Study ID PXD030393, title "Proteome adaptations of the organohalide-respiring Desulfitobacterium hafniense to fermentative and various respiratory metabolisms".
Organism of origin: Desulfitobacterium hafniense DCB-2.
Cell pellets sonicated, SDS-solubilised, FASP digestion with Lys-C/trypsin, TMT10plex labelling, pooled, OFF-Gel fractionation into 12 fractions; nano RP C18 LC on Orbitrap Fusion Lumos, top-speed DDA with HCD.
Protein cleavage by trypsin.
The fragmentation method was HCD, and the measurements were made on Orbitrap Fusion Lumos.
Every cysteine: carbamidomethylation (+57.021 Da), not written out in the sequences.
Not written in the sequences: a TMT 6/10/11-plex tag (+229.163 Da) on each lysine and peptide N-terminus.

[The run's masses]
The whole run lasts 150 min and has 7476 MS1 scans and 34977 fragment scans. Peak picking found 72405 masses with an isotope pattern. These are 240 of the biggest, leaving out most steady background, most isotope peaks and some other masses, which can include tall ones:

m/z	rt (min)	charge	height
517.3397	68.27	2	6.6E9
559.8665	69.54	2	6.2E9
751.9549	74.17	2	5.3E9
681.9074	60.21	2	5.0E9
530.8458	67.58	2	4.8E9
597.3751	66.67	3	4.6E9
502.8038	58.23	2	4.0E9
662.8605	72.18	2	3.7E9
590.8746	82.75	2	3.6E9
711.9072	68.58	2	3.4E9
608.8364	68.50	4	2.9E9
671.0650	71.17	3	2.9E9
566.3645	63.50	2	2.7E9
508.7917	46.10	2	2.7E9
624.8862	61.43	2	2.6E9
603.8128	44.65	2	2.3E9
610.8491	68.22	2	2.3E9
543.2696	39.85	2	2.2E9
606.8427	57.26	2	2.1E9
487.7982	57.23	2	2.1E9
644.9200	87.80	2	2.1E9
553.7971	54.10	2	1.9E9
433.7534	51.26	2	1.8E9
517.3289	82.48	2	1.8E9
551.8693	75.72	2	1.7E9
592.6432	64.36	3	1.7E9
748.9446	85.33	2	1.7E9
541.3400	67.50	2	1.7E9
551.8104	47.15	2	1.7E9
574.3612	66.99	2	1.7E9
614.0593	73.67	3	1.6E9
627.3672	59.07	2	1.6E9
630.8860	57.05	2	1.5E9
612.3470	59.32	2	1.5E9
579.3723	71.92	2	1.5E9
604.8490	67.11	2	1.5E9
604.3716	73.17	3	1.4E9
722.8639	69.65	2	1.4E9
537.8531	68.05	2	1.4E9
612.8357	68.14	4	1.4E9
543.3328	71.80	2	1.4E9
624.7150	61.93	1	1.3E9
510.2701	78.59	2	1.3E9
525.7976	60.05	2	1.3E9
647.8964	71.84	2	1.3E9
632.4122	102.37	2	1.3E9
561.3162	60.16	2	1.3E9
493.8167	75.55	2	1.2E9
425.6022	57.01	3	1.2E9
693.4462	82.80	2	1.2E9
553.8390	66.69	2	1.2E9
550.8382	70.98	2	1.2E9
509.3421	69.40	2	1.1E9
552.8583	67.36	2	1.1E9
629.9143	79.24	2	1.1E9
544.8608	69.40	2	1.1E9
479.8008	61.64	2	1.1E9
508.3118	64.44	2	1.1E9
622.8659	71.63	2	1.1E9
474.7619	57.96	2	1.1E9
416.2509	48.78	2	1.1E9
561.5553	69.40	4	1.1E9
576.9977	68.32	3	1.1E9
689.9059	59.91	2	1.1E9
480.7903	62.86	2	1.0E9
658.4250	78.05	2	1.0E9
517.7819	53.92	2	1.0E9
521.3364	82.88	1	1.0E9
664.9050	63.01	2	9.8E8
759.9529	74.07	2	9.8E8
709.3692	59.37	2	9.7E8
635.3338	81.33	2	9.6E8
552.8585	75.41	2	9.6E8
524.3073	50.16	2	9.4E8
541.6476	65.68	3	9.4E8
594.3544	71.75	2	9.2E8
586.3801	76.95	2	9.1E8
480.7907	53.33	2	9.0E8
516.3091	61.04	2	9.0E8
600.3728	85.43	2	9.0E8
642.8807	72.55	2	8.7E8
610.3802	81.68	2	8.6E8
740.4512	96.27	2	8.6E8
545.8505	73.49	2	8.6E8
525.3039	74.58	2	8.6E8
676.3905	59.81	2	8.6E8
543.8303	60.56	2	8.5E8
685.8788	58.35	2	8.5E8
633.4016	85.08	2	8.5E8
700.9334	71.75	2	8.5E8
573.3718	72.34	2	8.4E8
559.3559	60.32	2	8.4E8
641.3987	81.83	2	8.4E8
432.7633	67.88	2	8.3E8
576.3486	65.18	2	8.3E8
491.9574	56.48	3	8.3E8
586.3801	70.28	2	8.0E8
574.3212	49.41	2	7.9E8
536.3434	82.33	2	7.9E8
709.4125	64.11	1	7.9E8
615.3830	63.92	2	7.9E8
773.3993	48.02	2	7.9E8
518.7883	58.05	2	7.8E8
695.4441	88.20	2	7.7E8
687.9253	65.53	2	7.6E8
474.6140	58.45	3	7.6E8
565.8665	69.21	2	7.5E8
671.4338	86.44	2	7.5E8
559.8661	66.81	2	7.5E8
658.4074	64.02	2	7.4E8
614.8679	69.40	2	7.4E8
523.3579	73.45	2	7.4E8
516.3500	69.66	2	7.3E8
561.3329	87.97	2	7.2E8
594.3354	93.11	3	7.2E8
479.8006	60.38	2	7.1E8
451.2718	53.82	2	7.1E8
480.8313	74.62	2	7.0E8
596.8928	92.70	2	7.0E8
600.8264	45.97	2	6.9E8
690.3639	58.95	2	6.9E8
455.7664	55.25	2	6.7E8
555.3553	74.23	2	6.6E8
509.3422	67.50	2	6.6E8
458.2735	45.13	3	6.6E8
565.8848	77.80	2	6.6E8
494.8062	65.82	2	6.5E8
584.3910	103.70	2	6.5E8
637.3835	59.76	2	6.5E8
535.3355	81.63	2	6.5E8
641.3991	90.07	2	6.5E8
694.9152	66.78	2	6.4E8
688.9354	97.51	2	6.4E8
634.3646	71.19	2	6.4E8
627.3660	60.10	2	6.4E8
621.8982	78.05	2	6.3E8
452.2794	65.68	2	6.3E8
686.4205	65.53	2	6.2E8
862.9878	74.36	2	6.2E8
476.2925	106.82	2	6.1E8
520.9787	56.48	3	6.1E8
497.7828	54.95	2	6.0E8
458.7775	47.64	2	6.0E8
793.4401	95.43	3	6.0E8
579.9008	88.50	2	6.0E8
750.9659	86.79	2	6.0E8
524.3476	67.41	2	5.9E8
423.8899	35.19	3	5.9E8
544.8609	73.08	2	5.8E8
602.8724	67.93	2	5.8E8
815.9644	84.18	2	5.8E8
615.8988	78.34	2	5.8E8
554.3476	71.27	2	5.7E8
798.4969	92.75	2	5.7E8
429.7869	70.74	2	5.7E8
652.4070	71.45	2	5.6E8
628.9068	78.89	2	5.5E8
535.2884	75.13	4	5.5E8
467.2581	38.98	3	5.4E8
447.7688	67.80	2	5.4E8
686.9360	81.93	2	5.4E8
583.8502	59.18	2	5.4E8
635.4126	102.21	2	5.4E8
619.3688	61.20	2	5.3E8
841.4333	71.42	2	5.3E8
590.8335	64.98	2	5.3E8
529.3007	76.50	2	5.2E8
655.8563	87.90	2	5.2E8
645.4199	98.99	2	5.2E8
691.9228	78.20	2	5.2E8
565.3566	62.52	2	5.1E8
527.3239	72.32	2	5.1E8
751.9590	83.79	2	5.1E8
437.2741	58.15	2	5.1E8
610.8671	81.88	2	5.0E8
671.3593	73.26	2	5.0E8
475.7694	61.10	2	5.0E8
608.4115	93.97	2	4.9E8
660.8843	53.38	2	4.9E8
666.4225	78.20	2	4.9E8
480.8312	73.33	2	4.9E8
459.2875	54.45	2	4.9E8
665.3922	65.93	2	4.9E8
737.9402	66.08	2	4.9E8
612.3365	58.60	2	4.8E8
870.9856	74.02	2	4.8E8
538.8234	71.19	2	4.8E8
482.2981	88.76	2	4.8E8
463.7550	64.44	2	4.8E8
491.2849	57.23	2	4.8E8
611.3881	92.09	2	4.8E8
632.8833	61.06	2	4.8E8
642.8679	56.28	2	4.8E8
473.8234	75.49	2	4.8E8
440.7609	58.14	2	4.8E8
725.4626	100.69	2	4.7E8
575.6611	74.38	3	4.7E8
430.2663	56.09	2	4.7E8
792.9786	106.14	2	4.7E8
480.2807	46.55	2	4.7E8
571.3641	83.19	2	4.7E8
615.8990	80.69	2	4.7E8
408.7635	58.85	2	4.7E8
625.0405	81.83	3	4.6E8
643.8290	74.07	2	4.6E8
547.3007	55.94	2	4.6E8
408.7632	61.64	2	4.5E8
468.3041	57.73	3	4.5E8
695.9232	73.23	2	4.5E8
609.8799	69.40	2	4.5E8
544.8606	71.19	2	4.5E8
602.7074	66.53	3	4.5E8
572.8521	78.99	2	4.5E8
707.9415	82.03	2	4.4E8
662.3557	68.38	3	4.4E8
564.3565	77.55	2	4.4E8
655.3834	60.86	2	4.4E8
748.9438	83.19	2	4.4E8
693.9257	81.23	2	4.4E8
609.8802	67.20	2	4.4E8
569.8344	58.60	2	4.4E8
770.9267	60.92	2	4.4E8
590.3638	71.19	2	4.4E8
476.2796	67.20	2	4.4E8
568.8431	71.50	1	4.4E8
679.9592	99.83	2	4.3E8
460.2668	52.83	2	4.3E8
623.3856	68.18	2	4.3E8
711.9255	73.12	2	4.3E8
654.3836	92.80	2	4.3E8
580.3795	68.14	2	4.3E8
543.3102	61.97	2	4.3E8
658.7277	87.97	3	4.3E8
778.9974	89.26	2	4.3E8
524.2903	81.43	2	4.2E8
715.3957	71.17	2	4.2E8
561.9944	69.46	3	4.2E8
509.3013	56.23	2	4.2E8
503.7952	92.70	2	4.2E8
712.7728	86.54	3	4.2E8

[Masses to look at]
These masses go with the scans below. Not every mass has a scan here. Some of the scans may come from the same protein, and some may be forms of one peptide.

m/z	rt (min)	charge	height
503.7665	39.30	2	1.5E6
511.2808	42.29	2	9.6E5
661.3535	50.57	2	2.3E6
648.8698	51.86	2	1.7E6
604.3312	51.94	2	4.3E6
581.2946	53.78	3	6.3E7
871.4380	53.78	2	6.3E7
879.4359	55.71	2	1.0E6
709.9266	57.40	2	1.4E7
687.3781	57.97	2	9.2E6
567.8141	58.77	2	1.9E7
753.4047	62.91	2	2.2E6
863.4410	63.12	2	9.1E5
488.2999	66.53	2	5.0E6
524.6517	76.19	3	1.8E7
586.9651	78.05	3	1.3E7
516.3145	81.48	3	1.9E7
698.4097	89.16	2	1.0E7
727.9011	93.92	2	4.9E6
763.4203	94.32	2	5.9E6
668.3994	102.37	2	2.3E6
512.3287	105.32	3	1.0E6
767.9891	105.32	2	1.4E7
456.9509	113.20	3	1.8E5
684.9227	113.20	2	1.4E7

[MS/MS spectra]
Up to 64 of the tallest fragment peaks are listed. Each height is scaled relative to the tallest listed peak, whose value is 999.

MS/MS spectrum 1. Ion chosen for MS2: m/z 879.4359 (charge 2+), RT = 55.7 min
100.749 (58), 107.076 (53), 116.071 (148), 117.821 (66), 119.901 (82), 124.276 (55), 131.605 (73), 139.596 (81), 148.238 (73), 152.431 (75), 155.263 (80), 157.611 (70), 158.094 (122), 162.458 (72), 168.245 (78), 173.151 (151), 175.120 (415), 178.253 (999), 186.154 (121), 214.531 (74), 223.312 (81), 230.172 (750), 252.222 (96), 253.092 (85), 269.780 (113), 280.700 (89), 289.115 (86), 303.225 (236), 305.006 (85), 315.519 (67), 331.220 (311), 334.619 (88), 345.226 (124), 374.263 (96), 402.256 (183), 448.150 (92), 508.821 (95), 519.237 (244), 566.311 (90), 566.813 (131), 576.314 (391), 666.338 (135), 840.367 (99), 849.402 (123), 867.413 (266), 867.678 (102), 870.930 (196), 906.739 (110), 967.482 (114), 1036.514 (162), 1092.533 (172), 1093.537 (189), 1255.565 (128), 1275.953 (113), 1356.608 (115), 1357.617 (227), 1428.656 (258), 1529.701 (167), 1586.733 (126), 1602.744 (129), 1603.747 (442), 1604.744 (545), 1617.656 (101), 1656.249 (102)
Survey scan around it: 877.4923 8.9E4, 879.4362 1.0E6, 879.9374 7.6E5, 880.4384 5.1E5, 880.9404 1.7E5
Hits:
* TATM(diox)GGSVSESSGGLR, highly likely
Source protein: FAD linked oxidase domain protein (Dhaf_4518, B8FWM1)
Ion assignments: 230.17: tag ion; 175.12: y1; 576.31: y6; 331.22: b1; 867.41: b7; 303.23: a1; 870.93: precursor-NH3++; 1093.54: y12 isotope; 402.26: b2; 1092.53: y12; 666.34: b4; 1255.57: y13; 345.23: y3; 849.40: b7-H2O; 158.09: y1-NH3; 374.26: a2; 289.12: SSGG internal

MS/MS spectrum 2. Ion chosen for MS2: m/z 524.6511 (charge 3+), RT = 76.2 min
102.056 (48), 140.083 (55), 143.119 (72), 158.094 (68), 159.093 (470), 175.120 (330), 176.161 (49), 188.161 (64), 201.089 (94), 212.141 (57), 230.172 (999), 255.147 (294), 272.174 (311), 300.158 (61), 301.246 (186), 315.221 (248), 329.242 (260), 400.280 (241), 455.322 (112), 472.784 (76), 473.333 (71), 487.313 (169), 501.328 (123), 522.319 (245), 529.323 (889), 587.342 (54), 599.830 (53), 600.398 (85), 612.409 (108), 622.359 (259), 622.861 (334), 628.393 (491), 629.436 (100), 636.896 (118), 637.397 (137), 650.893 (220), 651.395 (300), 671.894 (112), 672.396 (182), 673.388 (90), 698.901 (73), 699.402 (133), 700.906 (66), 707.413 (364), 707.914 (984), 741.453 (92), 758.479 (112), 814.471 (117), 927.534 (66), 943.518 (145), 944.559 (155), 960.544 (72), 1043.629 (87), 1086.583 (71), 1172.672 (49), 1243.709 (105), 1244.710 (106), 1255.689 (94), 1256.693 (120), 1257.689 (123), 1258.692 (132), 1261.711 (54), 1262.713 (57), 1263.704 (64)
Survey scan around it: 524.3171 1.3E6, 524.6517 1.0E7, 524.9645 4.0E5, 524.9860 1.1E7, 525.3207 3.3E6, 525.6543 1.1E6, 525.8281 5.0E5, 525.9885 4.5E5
Hits:
* VAEVWEKPR, almost certain
Source protein: tRNA-2-methylthio-N(6)-dimethylallyladenosine synthase (miaB, Q24X58)
Ion assignments: 230.17: tag ion; 529.32: b3; 628.39: b4; 159.09: immonium W; 622.86: y8++ isotope; 175.12: y1; 272.17: y2; 651.40: b7++ isotope; 255.15: y2-NH3; 329.24: b1; 622.36: y8++; 315.22: y3++; 522.32: y6++; 400.28: b2; 650.89: b7++; 301.25: a1; 487.31: EK internal; 944.56: y5; 943.52: b6; 501.33: a3; 814.47: b5; 455.32: KP internal; 758.48: y4; 612.41: y3-NH3; 1244.71: y8 isotope; 1243.71: y8; 629.44: y3; 201.09: AE internal; 741.45: y4-NH3; 673.39: WEK internal; 1043.63: y6; 600.40: a4; 472.78: y5++; 158.09: y1-NH3; 927.53: y5-NH3; 300.16: AEV internal; 1172.67: y7; 102.06: immonium E

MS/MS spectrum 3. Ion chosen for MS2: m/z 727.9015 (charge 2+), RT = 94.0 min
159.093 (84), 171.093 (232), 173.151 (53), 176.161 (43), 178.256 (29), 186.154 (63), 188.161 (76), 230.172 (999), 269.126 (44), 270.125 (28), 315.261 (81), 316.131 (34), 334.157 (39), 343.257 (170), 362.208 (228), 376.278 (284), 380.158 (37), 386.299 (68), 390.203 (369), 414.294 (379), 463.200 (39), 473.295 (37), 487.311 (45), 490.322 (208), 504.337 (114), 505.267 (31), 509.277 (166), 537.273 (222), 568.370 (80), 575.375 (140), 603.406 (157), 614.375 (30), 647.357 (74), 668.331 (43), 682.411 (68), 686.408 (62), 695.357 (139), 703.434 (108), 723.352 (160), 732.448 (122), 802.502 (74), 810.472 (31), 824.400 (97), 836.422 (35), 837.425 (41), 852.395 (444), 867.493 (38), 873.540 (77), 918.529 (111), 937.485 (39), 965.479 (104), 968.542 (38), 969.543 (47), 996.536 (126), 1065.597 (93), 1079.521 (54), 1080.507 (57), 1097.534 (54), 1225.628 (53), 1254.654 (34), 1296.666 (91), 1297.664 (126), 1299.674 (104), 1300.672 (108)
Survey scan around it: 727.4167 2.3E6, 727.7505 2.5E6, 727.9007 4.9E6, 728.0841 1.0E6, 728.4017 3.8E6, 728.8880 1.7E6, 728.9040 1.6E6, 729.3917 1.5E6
Hits:
* CFWEINK, almost certain
Source protein: MarR family transcriptional regulator (Dhaf_2006, B8FRC8)
Ion assignments: 230.17: tag ion; 852.40: b4; 390.20: b1; 376.28: y1; 362.21: a1; 537.27: b2; 490.32: y2; 509.28: a2; 723.35: b3; 603.41: y3; 695.36: a3; 732.45: y4; 918.53: y5; 965.48: b5; 824.40: a4; 1065.60: y6; 159.09: immonium W; 1079.52: b6; 463.20: FWE internal; 937.49: a5; 473.30: y2-NH3

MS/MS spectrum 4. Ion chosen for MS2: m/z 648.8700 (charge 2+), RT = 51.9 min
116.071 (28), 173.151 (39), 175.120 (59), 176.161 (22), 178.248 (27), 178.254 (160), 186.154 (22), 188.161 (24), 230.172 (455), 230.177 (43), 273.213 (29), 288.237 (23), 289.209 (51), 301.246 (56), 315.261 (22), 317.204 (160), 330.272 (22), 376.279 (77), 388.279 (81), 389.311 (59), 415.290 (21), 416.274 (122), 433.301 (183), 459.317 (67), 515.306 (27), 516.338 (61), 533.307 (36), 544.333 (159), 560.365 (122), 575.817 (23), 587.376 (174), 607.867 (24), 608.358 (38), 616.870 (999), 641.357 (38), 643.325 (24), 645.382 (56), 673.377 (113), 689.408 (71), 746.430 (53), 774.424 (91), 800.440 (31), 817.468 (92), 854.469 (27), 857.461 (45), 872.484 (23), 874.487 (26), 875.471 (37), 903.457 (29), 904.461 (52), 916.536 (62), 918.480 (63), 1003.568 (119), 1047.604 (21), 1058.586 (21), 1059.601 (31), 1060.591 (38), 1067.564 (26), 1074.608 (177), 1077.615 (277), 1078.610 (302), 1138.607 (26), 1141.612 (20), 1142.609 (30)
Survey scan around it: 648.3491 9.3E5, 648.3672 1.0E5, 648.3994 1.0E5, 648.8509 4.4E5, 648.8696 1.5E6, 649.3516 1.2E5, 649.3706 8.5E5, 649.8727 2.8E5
Hits:
* SVQETM(ox)K, highly likely
Source protein: FMN-binding domain protein (Dhaf_0025, B8FXY9)
Ion assignments: 616.87: precursor-CH4SO++; 230.17: tag ion; 317.20: b1; 544.33: b3; 560.37: y3-CH4SO; 416.27: b2; 673.38: b4; 817.47: y5-CH4SO; 774.42: b5; 388.28: a2; 376.28: y1; 689.41: y4-CH4SO; 459.32: y2-CH4SO; 916.54: y6-CH4SO; 516.34: a3; 645.38: a4; 746.43: a5; 289.21: a1; 857.46: b6-CH4SO; 903.46: b6-H2O

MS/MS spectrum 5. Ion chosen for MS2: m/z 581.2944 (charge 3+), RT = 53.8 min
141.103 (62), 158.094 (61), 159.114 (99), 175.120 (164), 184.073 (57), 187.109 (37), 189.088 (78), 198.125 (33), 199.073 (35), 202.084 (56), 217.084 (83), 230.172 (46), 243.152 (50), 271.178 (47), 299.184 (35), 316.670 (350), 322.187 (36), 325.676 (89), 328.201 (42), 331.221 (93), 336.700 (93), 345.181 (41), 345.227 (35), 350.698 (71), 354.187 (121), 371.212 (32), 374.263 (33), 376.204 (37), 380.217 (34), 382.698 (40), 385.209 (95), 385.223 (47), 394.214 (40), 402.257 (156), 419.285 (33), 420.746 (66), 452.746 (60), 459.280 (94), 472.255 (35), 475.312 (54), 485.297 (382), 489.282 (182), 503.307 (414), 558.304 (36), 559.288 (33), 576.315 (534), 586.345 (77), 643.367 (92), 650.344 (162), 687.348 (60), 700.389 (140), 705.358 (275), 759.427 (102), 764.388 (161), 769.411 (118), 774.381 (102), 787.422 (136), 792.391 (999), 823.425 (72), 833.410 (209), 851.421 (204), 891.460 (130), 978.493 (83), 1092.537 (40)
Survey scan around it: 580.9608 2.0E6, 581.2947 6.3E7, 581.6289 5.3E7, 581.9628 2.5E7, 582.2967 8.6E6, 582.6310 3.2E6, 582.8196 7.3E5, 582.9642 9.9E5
Relative to scan 1, the neutral mass is about 16.00 Da lighter. Recurring here: scan 1's b1, b2, y1, y3, y6 and y12. Moved by the same mass: scan 1's b4 to 650.34, b7 to 851.42.
Hits:
* TATM(ox)GGSVSESSGGLR, almost certain
Source protein: FAD linked oxidase domain protein (Dhaf_4518, B8FWM1)
Ion assignments: 792.39: y8; 576.32: y6; 503.31: b3; 485.30: b3-H2O; 705.36: y7; 833.41: b7-H2O; 851.42: b7; 489.28: y5; 175.12: y1; 650.34: b4; 764.39: b6; 402.26: b2; 700.39: b6-CH4SO; 787.42: b7-CH4SO; 891.46: y9; 774.38: y8-H2O; 159.11: SV-CO internal; 331.22: b1; 643.37: b5-CH4SO; 217.08: SE internal; 978.49: y10; 189.09: SE-CO internal; 586.35: b4-CH4SO; 823.43: a7; 158.09: y1-NH3; 687.35: y7-H2O; 184.07: GGS-H2O internal; 202.08: GGS internal; 475.31: a3; 271.18: y2-NH3; 385.22: y4-NH3; 230.17: tag ion; 328.20: y3-NH3; 1092.54: y12; 187.11: SV internal; 558.30: y6-H2O; 345.23: y3; 472.26: y5-NH3; 199.07: SE-H2O internal; 374.26: a2; 559.29: y6-NH3

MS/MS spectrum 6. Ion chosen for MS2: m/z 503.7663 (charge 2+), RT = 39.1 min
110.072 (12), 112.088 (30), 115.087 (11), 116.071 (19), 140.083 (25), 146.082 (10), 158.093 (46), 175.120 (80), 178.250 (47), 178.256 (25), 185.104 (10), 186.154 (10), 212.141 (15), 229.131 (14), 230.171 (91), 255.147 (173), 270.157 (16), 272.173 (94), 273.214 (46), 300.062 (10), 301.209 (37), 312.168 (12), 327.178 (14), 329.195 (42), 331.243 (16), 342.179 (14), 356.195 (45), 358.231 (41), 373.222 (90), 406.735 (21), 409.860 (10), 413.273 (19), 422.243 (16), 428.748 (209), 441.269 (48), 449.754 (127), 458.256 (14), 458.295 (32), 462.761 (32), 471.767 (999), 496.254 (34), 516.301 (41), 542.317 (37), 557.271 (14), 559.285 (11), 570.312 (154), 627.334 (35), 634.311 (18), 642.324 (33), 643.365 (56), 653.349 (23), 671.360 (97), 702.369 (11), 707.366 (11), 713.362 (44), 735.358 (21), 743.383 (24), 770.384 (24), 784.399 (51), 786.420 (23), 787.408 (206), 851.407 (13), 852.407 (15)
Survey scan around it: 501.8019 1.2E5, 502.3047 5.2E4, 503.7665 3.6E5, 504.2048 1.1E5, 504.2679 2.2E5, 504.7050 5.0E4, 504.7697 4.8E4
Hits:
* AGM(ox)ETPR, more likely than not
Source protein: Transcriptional regulator, Crp/Fnr family (Dhaf_3158, B8G1C8), if the peptide is right
Ion assignments: 471.77: precursor-CH4SO++; 255.15: y2-NH3; 570.31: b4-CH4SO; 671.36: b5-CH4SO; 272.17: y2; 230.17: tag ion; 373.22: y3; 175.12: y1; 441.27: b3-CH4SO; 158.09: y1-NH3; 273.21: a1; 356.20: y3-NH3; 358.23: b2; 301.21: b1; 642.32: y6-CH4SO; 112.09: immonium R-NH3; 735.36: b5; 634.31: b4; 707.37: a5

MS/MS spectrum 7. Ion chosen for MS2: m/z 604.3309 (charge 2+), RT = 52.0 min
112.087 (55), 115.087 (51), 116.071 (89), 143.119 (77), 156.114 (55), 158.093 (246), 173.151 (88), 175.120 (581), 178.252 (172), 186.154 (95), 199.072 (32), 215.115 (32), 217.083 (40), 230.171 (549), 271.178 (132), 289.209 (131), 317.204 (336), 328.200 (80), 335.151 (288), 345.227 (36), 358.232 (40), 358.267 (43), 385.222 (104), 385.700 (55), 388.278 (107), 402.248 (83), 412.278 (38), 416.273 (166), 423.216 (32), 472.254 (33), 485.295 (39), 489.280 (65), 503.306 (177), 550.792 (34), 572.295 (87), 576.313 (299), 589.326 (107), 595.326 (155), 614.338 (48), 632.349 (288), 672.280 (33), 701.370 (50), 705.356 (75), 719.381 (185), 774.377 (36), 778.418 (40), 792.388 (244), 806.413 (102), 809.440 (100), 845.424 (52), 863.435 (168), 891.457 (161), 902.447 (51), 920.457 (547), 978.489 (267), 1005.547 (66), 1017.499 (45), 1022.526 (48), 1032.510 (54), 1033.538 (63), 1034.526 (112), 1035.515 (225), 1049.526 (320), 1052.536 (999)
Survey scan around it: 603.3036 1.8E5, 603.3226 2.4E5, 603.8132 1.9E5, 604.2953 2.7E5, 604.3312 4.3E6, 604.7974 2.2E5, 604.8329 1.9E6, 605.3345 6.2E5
Compared with scan 5, the neutral mass is about 534.21 Da lighter. The peaks in common include scan 5's y1, y3, y5, y6, y7, y8 and y9. Shifted by that mass: that scan's b7 to 317.20 (b1 here).
Hits:
* SVSESSGGLR, almost certain
Source protein: FAD linked oxidase domain protein (Dhaf_4518, B8FWM1)
Ion assignments: 175.12: y1; 230.17: tag ion; 920.46: b8; 317.20: b1; 576.31: y6; 632.35: b4; 158.09: y1-NH3; 792.39: y8; 719.38: b5; 503.31: b3; 863.44: b7; 416.27: b2; 891.46: y9; 595.33: precursor-H2O++; 271.18: y2-NH3; 289.21: a1; 388.28: a2; 385.22: y4-NH3; 806.41: b6; 402.25: y4; 328.20: y3-NH3; 705.36: y7; 1005.55: a9; 489.28: y5; 1033.54: b9; 112.09: immonium R-NH3; 845.42: b7-H2O; 902.45: b8-H2O; 701.37: b5-H2O; 614.34: b4-H2O; 778.42: a6; 217.08: SE internal; 485.30: b3-H2O; 774.38: y8-H2O; 345.23: y3; 472.25: y5-NH3; 199.07: SE-H2O internal

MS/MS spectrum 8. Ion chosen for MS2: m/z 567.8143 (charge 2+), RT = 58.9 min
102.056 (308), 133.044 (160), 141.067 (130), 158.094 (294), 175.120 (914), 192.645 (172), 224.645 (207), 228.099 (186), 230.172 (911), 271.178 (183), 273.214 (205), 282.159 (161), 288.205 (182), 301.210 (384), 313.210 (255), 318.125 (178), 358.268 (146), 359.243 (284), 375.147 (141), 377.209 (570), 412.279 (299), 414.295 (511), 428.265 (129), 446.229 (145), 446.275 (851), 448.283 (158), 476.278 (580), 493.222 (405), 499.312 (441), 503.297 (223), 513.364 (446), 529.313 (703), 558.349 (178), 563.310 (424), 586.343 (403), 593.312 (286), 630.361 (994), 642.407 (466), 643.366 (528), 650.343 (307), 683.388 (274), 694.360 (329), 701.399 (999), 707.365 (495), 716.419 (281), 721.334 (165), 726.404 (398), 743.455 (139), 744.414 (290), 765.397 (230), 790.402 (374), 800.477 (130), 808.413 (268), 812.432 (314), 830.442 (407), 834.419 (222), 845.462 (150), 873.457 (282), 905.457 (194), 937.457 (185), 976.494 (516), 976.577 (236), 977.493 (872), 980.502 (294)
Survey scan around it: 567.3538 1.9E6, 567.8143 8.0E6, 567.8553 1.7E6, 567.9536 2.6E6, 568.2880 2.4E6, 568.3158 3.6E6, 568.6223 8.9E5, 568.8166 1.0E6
Hits:
* ALVETGCR, almost certain
Source protein: tRNA-2-methylthio-N(6)-dimethylallyladenosine synthase (miaB, Q24X58)
Ion assignments: 175.12: y1; 230.17: tag ion; 414.30: b2; 642.41: b4; 513.36: b3; 493.22: y4; 301.21: b1; 102.06: immonium E; 158.09: y1-NH3; 834.42: y7; 273.21: a1; 318.13: y2-NH3; 721.33: y6; 133.04: immonium C(cam); 375.15: y3-NH3; 743.46: b5; 800.48: b6
Probably mixed in: M(ox)VSSGTEATM(ox)SALR (3+), giving 288.21: y2; 359.24: y3; 446.28: y4; 476.28: b2; 563.31: b3; 593.31: y5; 650.34: b4; 694.36: y6; 707.37: b5; 765.40: y7; 808.41: b6; 937.46: b7

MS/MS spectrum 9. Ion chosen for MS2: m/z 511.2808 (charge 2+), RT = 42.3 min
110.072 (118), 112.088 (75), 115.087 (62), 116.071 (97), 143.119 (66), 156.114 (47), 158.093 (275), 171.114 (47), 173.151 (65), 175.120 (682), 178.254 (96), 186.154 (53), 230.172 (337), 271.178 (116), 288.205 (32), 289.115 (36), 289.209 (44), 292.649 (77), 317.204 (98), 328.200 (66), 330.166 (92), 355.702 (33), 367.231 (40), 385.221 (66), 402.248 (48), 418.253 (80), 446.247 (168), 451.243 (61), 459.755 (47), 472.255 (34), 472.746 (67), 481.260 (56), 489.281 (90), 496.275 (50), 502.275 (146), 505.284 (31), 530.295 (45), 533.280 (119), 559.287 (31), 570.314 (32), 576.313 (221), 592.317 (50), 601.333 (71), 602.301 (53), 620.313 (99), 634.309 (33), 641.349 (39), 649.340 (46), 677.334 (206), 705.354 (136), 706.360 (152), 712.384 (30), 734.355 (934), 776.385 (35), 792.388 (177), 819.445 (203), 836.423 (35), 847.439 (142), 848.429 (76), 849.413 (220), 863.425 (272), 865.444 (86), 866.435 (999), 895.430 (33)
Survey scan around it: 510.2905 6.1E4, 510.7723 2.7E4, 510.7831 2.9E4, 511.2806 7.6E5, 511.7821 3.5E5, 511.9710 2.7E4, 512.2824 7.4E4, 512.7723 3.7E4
Relative to scan 7, the neutral mass is about 186.10 Da lighter. Recurring here: scan 7's b1, y1, y4, y5, y6 and y7. Moved by the same mass: scan 7's b4 to 446.25 (b2 here), b5 to 533.28 (b3 here), b6 to 620.31 (b4 here), b7 to 677.33 (b5 here), b8 to 734.36 (b6 here).
Hits:
* SESSGGLR, almost certain
Source protein: FAD linked oxidase domain protein (Dhaf_4518, B8FWM1)
Ion assignments: 734.36: b6; 175.12: y1; 230.17: tag ion; 158.09: y1-NH3; 576.31: y6; 677.33: b5; 819.45: a7; 446.25: b2; 706.36: a6; 502.28: precursor-H2O++; 847.44: b7; 705.35: y7; 533.28: b3; 271.18: y2-NH3; 620.31: b4; 317.20: b1; 489.28: y5; 418.25: a2; 112.09: immonium R-NH3; 143.12: GL-CO internal; 328.20: y3-NH3; 385.22: y4-NH3; 602.30: b4-H2O; 592.32: a4; 402.25: y4; 171.11: GL internal; 649.34: a5; 289.21: a1; 289.12: SSGG internal; 472.26: y5-NH3; 288.21: y2; 559.29: y6-NH3; 505.28: a3

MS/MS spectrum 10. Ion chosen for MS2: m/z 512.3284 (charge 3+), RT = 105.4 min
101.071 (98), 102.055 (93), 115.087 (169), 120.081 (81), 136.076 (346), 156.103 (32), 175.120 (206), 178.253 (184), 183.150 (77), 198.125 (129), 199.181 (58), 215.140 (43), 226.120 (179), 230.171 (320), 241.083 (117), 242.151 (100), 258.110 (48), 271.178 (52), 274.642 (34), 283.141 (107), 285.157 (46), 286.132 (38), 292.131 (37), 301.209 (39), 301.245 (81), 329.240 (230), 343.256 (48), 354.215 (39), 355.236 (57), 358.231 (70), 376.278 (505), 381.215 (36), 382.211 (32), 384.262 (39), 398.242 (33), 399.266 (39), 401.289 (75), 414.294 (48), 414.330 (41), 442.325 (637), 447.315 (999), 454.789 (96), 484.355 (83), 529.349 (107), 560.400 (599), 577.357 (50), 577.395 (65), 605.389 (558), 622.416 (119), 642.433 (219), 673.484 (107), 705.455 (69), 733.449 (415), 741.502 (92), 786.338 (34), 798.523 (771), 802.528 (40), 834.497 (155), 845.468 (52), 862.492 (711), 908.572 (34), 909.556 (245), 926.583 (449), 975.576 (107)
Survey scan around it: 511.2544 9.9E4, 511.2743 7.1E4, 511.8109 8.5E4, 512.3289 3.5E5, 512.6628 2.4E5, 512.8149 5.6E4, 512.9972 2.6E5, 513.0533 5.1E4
Hits:
* VLYQELLAK, almost certain
Source protein: Prokaryotic membrane lipoprotein lipid attachment site profile (Dhaf_0273, B8G0S2)
Ion assignments: 447.32: y2; 862.49: b5; 442.33: b2; 560.40: y3; 605.39: b3; 376.28: y1; 733.45: b4; 136.08: immonium Y; 230.17: tag ion; 329.24: b1; 834.50: a5; 975.58: b6; 673.48: y4; 101.07: immonium Q; 102.06: immonium E; 301.25: a1; 705.46: a4; 577.40: a3; 845.47: b5-NH3; 258.11: QE internal; 414.33: a2; 802.53: y5; 292.13: YQ internal

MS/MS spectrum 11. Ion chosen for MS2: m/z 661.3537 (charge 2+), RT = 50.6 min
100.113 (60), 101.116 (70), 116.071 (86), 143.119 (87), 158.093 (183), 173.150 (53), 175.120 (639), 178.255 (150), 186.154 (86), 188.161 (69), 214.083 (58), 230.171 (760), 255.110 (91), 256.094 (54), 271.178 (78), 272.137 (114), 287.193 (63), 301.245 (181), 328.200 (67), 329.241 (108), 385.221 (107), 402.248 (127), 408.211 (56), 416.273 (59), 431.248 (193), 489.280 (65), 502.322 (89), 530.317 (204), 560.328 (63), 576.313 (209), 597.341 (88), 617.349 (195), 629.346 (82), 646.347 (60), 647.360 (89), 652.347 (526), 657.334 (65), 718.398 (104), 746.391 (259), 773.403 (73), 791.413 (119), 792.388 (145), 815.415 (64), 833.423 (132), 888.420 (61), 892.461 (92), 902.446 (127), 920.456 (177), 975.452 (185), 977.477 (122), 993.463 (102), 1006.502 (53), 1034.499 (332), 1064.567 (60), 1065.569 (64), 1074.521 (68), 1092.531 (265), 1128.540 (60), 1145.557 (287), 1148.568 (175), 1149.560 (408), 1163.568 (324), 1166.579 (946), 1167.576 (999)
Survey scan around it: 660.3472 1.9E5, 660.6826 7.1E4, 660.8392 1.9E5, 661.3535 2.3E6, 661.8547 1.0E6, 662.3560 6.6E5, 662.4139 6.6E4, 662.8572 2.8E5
Compared with scan 7, this peptide measures about 114.05 Da heavier. Shared peaks include scan 7's y1, y4, y5, y6 and y8. Shifted by that mass: scan 7's b1 to 431.25 (b3 here), b2 to 530.32 (b4 here), b3 to 617.35 (b5 here), b4 to 746.39 (b6 here), b5 to 833.42 (b7 here).
Hits:
* GGSVSESSGGLR, almost certain
Source protein: FAD linked oxidase domain protein (Dhaf_4518, B8FWM1)
Ion assignments: 230.17: tag ion; 175.12: y1; 652.35: precursor-H2O++; 1034.50: b10; 746.39: b6; 576.31: y6; 530.32: b4; 617.35: b5; 431.25: b3; 158.09: y1-NH3; 920.46: b8; 792.39: y8; 833.42: b7; 402.25: y4; 902.45: b8-H2O; 977.48: b9; 385.22: y4-NH3; 718.40: a6; 892.46: a8; 502.32: a4; 271.18: y2-NH3; 328.20: y3-NH3; 489.28: y5; 815.42: b7-H2O; 287.19: b1; 1006.50: a10

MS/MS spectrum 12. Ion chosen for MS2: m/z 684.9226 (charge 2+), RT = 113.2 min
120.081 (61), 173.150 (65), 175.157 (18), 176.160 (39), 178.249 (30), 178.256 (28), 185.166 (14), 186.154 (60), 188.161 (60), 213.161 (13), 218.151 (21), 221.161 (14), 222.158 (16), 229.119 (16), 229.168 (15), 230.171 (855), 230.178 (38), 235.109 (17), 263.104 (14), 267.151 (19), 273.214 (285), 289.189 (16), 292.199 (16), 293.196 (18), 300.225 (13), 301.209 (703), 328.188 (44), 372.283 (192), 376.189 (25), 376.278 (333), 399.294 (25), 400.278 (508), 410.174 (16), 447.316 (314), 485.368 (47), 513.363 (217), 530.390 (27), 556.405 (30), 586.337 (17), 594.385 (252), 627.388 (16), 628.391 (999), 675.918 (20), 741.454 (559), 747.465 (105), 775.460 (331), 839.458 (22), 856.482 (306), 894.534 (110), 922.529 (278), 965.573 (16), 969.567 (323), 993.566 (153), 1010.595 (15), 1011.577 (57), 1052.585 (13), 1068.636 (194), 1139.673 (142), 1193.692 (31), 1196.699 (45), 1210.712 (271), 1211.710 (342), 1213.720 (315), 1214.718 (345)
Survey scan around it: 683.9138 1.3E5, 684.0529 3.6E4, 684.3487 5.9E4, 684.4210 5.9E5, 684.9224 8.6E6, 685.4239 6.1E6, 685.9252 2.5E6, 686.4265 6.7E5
Hits:
* AVLDFFAK, almost certain
Source protein: MarR family transcriptional regulator (Dhaf_2006, B8FRC8)
Ion assignments: 628.39: b4; 230.17: tag ion; 301.21: b1; 741.45: y4; 400.28: b2; 376.28: y1; 775.46: b5; 969.57: y6; 447.32: y2; 856.48: y5; 273.21: a1; 922.53: b6; 594.39: y3; 513.36: b3; 1068.64: y7; 372.28: a2; 993.57: b7; 894.53: a6; 747.47: a5; 120.08: immonium F; 485.37: a3; 328.19: VLD internal; 376.19: LDF internal; 839.46: y5-NH3; 675.92: precursor-H2O++; 235.11: DF-CO internal; 410.17: DFF internal; 965.57: a7; 229.12: LD internal; 185.17: VL-CO internal; 263.10: DF internal; 213.16: VL internal

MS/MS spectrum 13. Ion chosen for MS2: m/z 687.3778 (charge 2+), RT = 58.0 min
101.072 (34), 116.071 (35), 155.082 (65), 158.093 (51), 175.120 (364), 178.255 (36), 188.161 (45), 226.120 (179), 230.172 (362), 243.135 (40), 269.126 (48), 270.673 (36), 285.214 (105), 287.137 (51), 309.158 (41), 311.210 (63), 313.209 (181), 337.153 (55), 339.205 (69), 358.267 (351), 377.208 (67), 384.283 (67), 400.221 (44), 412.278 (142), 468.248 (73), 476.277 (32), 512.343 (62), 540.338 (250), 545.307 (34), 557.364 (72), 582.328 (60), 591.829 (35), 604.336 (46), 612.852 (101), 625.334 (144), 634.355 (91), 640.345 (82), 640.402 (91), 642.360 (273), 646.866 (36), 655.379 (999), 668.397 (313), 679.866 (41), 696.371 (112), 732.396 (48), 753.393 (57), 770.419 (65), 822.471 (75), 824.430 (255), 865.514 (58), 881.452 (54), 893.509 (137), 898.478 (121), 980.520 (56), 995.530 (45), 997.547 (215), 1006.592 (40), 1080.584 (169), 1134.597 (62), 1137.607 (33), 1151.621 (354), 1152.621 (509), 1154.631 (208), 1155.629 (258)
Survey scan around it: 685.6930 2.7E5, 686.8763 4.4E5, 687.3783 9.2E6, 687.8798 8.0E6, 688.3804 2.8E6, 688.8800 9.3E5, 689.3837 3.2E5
Hits:
* M(ox)VQQPGALER, almost certain
Source protein: tRNA-2-methylthio-N(6)-dimethylallyladenosine synthase (miaB, Q24X58)
Ion assignments: 655.38: precursor-CH4SO++; 175.12: y1; 230.17: tag ion; 668.40: b4-CH4SO; 642.36: y6; 540.34: b3-CH4SO; 997.55: y9; 226.12: PGA internal; 625.33: y6-NH3; 412.28: b2-CH4SO; 893.51: b7-CH4SO; 898.48: y8; 822.47: b6-CH4SO; 468.25: PGALE internal; 339.21: PGAL internal; 377.21: b1; 770.42: y7; 753.39: y7-NH3; 980.52: y9-NH3; 881.45: y8-NH3; 158.09: y1-NH3; 287.14: y2-NH3; 732.40: b4; 604.34: b3; 400.22: y3-NH3; 1006.59: b8-CH4SO; 101.07: immonium Q; 545.31: y5; 476.28: b2

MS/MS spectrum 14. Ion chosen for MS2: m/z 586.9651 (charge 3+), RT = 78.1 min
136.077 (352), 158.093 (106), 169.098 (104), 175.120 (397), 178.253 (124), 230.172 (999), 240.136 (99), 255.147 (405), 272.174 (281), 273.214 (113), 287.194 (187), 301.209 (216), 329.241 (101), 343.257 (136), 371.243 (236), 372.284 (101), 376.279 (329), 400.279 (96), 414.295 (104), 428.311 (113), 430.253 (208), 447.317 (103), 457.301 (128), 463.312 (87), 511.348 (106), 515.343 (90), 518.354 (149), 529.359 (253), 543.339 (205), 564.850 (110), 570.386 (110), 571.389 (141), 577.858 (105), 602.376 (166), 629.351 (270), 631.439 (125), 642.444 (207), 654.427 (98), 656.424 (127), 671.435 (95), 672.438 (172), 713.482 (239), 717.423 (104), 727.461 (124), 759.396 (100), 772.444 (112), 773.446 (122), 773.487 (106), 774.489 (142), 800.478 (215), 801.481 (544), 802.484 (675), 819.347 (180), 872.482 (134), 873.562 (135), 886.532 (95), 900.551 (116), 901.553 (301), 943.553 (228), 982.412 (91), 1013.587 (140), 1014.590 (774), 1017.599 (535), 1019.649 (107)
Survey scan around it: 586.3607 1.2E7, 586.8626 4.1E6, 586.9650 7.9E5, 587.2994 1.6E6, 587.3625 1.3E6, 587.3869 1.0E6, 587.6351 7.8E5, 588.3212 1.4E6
Hits:
* VVTLAYGCQM(ox)SER, more likely than not
Source protein: tRNA-2-methylthio-N(6)-dimethylallyladenosine synthase (miaB, Q24X58), if the peptide is right
Ion assignments: 230.17: tag ion; 175.12: y1; 136.08: immonium Y; 529.36: b3; 713.48: b5; 642.44: b4; 819.35: y7-CH4SO; 428.31: b2; 158.09: y1-NH3; 511.35: b3-H2O; 329.24: b1; 982.41: y8-CH4SO

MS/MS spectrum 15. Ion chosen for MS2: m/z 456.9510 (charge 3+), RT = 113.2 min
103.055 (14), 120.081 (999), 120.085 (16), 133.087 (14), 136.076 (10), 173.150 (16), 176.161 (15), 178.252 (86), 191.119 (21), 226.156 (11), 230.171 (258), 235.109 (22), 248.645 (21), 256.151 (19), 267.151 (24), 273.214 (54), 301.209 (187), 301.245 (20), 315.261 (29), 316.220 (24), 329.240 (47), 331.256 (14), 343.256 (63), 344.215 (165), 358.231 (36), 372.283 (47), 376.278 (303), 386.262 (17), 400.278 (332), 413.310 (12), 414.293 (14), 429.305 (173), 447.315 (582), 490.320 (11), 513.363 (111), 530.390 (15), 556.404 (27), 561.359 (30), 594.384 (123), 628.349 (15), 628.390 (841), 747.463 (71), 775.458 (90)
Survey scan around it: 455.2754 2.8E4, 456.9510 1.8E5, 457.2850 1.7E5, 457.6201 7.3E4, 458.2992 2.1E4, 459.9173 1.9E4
Same neutral mass as scan 12, in a different charge state and at about the same time. Recurring here: scan 12's b1, b2, b3, b4, b5, y1, y2 and y3.
Hits:
* AVLDFFAK, almost certain
Source protein: MarR family transcriptional regulator (Dhaf_2006, B8FRC8)
Ion assignments: 120.08: immonium F; 628.39: b4; 447.32: y2; 400.28: b2; 376.28: y1; 230.17: tag ion; 301.21: b1; 429.31: y2-H2O; 594.38: y3; 513.36: b3; 775.46: b5; 747.46: a5; 273.21: a1; 372.28: a2

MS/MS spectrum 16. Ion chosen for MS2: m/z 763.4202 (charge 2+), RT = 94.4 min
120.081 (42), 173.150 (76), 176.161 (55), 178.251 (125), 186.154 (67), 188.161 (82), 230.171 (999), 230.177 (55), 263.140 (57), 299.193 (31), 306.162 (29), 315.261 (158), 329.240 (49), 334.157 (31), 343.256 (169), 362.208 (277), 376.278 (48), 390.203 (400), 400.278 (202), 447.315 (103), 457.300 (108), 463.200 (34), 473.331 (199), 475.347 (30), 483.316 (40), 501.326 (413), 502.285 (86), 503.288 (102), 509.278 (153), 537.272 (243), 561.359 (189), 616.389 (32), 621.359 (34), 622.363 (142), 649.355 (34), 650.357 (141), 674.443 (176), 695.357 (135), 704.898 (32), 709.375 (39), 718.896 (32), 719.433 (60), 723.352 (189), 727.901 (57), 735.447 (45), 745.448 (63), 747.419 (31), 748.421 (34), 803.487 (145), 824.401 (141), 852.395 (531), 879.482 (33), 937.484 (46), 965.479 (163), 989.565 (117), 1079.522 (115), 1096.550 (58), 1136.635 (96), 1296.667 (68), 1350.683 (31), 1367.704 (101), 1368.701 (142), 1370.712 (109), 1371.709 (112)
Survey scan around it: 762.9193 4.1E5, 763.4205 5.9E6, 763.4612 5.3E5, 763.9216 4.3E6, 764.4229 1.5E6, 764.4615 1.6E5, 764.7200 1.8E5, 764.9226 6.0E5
Relative to scan 3, the neutral mass is about 71.04 Da heavier. Recurring here: that scan's b1, b2, b3, b4, b5 and b6. Moved by the same mass: that scan's y1 to 447.32 (y2 here), y2 to 561.36 (y3 here), y3 to 674.44 (y4 here), y4 to 803.49 (y5 here), y5 to 989.57 (y6 here).
Hits:
* CFWEINKA, almost certain
Source protein: MarR family transcriptional regulator (Dhaf_2006, B8FRC8)
Ion assignments: 230.17: tag ion; 852.40: b4; 390.20: b1; 362.21: a1; 537.27: b2; 561.36: y3; 723.35: b3; 674.44: y4; 965.48: b5; 509.28: a2; 803.49: y5; 824.40: a4; 695.36: a3; 989.57: y6; 1079.52: b6; 447.32: y2; 1136.64: y7; 937.48: a5; 120.08: immonium F; 463.20: FWE internal; 718.90: b7++

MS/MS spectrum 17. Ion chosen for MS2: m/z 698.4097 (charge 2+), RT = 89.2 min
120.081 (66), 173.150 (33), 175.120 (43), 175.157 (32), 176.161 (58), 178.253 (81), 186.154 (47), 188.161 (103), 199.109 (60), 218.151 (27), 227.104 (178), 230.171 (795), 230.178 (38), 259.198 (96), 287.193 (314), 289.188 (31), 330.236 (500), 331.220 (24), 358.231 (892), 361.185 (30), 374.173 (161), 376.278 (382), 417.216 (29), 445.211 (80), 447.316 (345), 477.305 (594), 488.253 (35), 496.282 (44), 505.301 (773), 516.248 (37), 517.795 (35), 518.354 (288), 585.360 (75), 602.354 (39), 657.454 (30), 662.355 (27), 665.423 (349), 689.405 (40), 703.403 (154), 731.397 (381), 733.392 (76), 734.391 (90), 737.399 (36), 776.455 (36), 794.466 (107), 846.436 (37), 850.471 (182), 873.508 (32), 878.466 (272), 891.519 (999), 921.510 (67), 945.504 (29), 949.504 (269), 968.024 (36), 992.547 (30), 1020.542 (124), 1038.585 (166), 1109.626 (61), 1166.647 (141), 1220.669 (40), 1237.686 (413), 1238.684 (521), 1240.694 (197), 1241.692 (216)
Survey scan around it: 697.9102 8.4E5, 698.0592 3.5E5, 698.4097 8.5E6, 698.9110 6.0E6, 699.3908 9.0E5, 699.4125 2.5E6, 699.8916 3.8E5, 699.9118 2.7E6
Hits:
* GAFPEFAAK, almost certain
Source protein: Protein tyrosine phosphatase (Dhaf_4829, B8FZ72)
Ion assignments: 891.52: y6; 358.23: b2; 230.17: tag ion; 505.30: b3; 477.31: a3; 330.24: a2; 376.28: y1; 731.40: b5; 665.42: y4; 447.32: y2; 287.19: b1; 518.35: y3; 878.47: b6; 949.50: b7; 850.47: a6; 227.10: PE internal; 1038.59: y7; 374.17: FPE internal; 703.40: a5; 1020.54: b8; 794.47: y5; 259.20: a1; 445.21: AFPE internal; 921.51: a7; 120.08: immonium F; 1109.63: y8; 199.11: PE-CO internal; 689.41: precursor-H2O++; 602.35: b4; 516.25: PEFAA internal; 776.46: y5-H2O; 873.51: y6-H2O; 992.55: a8

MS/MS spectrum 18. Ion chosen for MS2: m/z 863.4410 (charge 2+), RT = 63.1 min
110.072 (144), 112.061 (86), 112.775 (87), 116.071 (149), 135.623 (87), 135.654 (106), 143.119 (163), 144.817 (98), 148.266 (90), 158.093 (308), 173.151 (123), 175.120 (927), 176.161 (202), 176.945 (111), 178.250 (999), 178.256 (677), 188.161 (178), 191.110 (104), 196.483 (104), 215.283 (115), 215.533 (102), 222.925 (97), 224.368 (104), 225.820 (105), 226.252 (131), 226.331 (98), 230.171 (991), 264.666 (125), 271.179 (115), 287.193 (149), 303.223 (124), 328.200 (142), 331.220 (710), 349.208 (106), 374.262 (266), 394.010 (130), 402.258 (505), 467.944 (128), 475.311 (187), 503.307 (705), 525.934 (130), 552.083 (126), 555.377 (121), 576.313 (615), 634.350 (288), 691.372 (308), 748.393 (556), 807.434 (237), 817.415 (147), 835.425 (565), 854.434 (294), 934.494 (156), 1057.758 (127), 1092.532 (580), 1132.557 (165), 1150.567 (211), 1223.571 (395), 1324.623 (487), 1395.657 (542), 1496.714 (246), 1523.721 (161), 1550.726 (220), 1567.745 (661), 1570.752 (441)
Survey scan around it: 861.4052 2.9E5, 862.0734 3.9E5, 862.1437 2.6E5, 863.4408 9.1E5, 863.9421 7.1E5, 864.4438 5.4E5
Relative to scan 5, this peptide measures about 15.99 Da lighter. Recurring here: that scan's b1, b2, b3, y1, y6 and y12. Shifted by that mass: scan 5's b4 to 634.35, b6 to 748.39, b7 to 835.43.
Hits:
* TATMGGSVSESSGGLR, almost certain
Source protein: FAD linked oxidase domain protein (Dhaf_4518, B8FWM1)
Ion assignments: 230.17: tag ion; 175.12: y1; 331.22: b1; 503.31: b3; 576.31: y6; 1092.53: y12; 835.43: b7; 748.39: b6; 1395.66: y15; 402.26: b2; 1324.62: b12; 1223.57: y13; 158.09: y1-NH3; 691.37: b5; 854.43: precursor-H2O++; 634.35: b4; 374.26: a2; 807.43: a7; 1150.57: b10; 475.31: a3; 1132.56: b10-H2O; 934.49: b8; 817.42: b7-H2O; 328.20: y3-NH3; 303.22: a1; 271.18: y2-NH3

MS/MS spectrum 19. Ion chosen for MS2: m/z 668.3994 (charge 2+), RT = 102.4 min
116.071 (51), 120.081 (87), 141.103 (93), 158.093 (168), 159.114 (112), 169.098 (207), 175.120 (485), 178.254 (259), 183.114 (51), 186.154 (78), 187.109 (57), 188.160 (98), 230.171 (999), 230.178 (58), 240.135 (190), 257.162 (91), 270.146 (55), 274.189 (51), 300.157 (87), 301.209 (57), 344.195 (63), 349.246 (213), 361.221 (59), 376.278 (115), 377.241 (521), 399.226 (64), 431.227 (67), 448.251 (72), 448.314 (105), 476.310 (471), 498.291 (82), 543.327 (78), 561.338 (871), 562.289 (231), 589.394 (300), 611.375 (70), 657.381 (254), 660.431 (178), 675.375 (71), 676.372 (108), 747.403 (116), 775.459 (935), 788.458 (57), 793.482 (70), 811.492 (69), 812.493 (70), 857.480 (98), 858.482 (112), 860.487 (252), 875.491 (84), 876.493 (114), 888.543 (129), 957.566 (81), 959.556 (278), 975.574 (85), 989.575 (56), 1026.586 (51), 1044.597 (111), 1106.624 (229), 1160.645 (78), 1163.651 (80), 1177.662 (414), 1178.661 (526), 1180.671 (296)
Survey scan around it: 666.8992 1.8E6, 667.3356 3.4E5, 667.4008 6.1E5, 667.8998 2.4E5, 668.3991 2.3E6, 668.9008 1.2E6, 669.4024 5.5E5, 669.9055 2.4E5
Hits:
* FVIADLSSVR, almost certain
Source protein: Pentapeptide repeat protein (Dhaf_4656, B8FXQ2)
Ion assignments: 230.17: tag ion; 775.46: b5; 561.34: y5; 377.24: b1; 175.12: y1; 476.31: b2; 589.39: b3; 959.56: y9; 860.49: y8; 349.25: a1; 169.10: SV-H2O internal; 660.43: b4; 158.09: y1-NH3; 888.54: b6; 747.40: y7; 159.11: SV-CO internal; 1044.60: b8-H2O; 676.37: y6; 448.31: a2; 257.16: y2-NH3; 300.16: IAD internal; 120.08: immonium F; 975.57: b7; 957.57: b7-H2O; 543.33: y5-H2O; 448.25: y4; 431.23: y4-NH3; 399.23: VIAD internal; 344.20: y3-NH3; 361.22: y3; 187.11: SV internal; 274.19: y2

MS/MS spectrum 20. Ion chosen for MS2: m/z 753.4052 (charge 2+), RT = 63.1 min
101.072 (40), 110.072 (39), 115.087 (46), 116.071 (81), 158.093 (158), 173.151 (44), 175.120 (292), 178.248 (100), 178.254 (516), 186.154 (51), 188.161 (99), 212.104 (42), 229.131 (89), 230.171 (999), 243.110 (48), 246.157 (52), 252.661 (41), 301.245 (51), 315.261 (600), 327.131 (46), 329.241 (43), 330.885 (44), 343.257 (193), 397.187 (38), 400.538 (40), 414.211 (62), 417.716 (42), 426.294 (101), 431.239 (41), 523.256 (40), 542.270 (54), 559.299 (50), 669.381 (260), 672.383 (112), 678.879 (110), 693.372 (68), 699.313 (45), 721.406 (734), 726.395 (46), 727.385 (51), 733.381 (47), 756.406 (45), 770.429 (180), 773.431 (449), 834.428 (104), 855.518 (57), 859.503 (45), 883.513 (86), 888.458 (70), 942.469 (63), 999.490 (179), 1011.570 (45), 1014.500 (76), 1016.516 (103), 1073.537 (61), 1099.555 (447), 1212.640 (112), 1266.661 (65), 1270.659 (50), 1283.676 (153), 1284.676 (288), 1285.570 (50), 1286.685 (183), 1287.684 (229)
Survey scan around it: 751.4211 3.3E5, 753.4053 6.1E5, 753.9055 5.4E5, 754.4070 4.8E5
Hits:
* IM(ox)QDTIQNAAR, about even
* IM(ox)QDTLQNAAR, about even
Source protein: Sigma54 specific transcriptional regulator, Fis family (Dhaf_1361, B8G299)
Ion assignments (top candidate): 230.17: tag ion; 721.41: precursor-CH4SO++; 315.26: a1; 773.43: y7; 1099.56: y10-CH4SO; 175.12: y1; 669.38: b4-CH4SO; 343.26: b1; 770.43: b5-CH4SO; 999.49: y9-NH3; 158.09: y1-NH3; 672.38: y6; 834.43: b5; 1016.52: y9; 426.29: b2-CH4SO; 229.13: y2-NH3; 883.51: b6-CH4SO; 888.46: y8; 414.21: y4-NH3; 542.27: y5-NH3; 246.16: y2; 559.30: y5; 733.38: b4; 1011.57: b7-CH4SO; 756.41: y7-NH3; 431.24: y4; 101.07: immonium Q

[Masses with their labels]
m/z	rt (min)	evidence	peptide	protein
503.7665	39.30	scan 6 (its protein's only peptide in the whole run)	AGM(ox)ETPR (uncertain)	Transcriptional regulator, Crp/Fnr family (B8G1C8), if the peptide is right (rests on one peptide)
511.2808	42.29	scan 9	SESSGGLR	FAD linked oxidase domain protein (B8FWM1)
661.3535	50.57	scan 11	GGSVSESSGGLR	FAD linked oxidase domain protein (B8FWM1)
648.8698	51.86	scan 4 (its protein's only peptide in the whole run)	SVQETM(ox)K	FMN-binding domain protein (B8FXY9) (rests on one peptide)
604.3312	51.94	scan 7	SVSESSGGLR	FAD linked oxidase domain protein (B8FWM1)
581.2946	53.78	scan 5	TATM(ox)GGSVSESSGGLR	FAD linked oxidase domain protein (B8FWM1)
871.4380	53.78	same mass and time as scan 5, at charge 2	TATM(ox)GGSVSESSGGLR	FAD linked oxidase domain protein (B8FWM1)
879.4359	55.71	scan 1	TATM(diox)GGSVSESSGGLR	FAD linked oxidase domain protein (B8FWM1)
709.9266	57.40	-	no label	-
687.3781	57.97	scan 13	M(ox)VQQPGALER	miaB
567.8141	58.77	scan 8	ALVETGCR	miaB
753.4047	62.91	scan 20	IM(ox)QDTIQNAAR (I or L uncertain)	Sigma54 specific transcriptional regulator, Fis family (B8G299)
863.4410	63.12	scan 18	TATMGGSVSESSGGLR	FAD linked oxidase domain protein (B8FWM1)
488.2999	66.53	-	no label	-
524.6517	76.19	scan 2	VAEVWEKPR	miaB
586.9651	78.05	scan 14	VVTLAYGCQM(ox)SER (uncertain)	miaB, if the peptide is right
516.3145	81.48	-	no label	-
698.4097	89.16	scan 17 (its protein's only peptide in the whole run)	GAFPEFAAK	Protein tyrosine phosphatase (B8FZ72) (rests on one peptide)
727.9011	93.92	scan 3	CFWEINK	MarR family transcriptional regulator (B8FRC8)
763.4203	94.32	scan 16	CFWEINKA	MarR family transcriptional regulator (B8FRC8)
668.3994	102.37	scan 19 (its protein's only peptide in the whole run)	FVIADLSSVR	Pentapeptide repeat protein (B8FXQ2) (rests on one peptide)
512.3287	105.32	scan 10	VLYQELLAK	Prokaryotic membrane lipoprotein lipid attachment site profile (B8G0S2)
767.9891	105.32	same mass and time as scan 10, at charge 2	VLYQELLAK	Prokaryotic membrane lipoprotein lipid attachment site profile (B8G0S2)
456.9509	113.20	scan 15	AVLDFFAK	MarR family transcriptional regulator (B8FRC8)
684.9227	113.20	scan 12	AVLDFFAK	MarR family transcriptional regulator (B8FRC8)

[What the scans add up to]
- Scans 1, 5, 7, 9, 11 and 18: 4 peptides of FAD linked oxidase domain protein (Dhaf_4518, B8FWM1). These scans cover residues 139-154 of its 462 residues.
- Scans 2, 8 and 13: 3 peptides of tRNA-2-methylthio-N(6)-dimethylallyladenosine synthase (miaB, Q24X58). These scans cover residues 88-97, 130-138 and 192-199 of its 447 residues. Scan 14 may belong here too.
- Scans 3, 12, 15 and 16: 3 peptides of MarR family transcriptional regulator (Dhaf_2006, B8FRC8). These scans cover residues 6-13 and 53-60 of its 60 residues.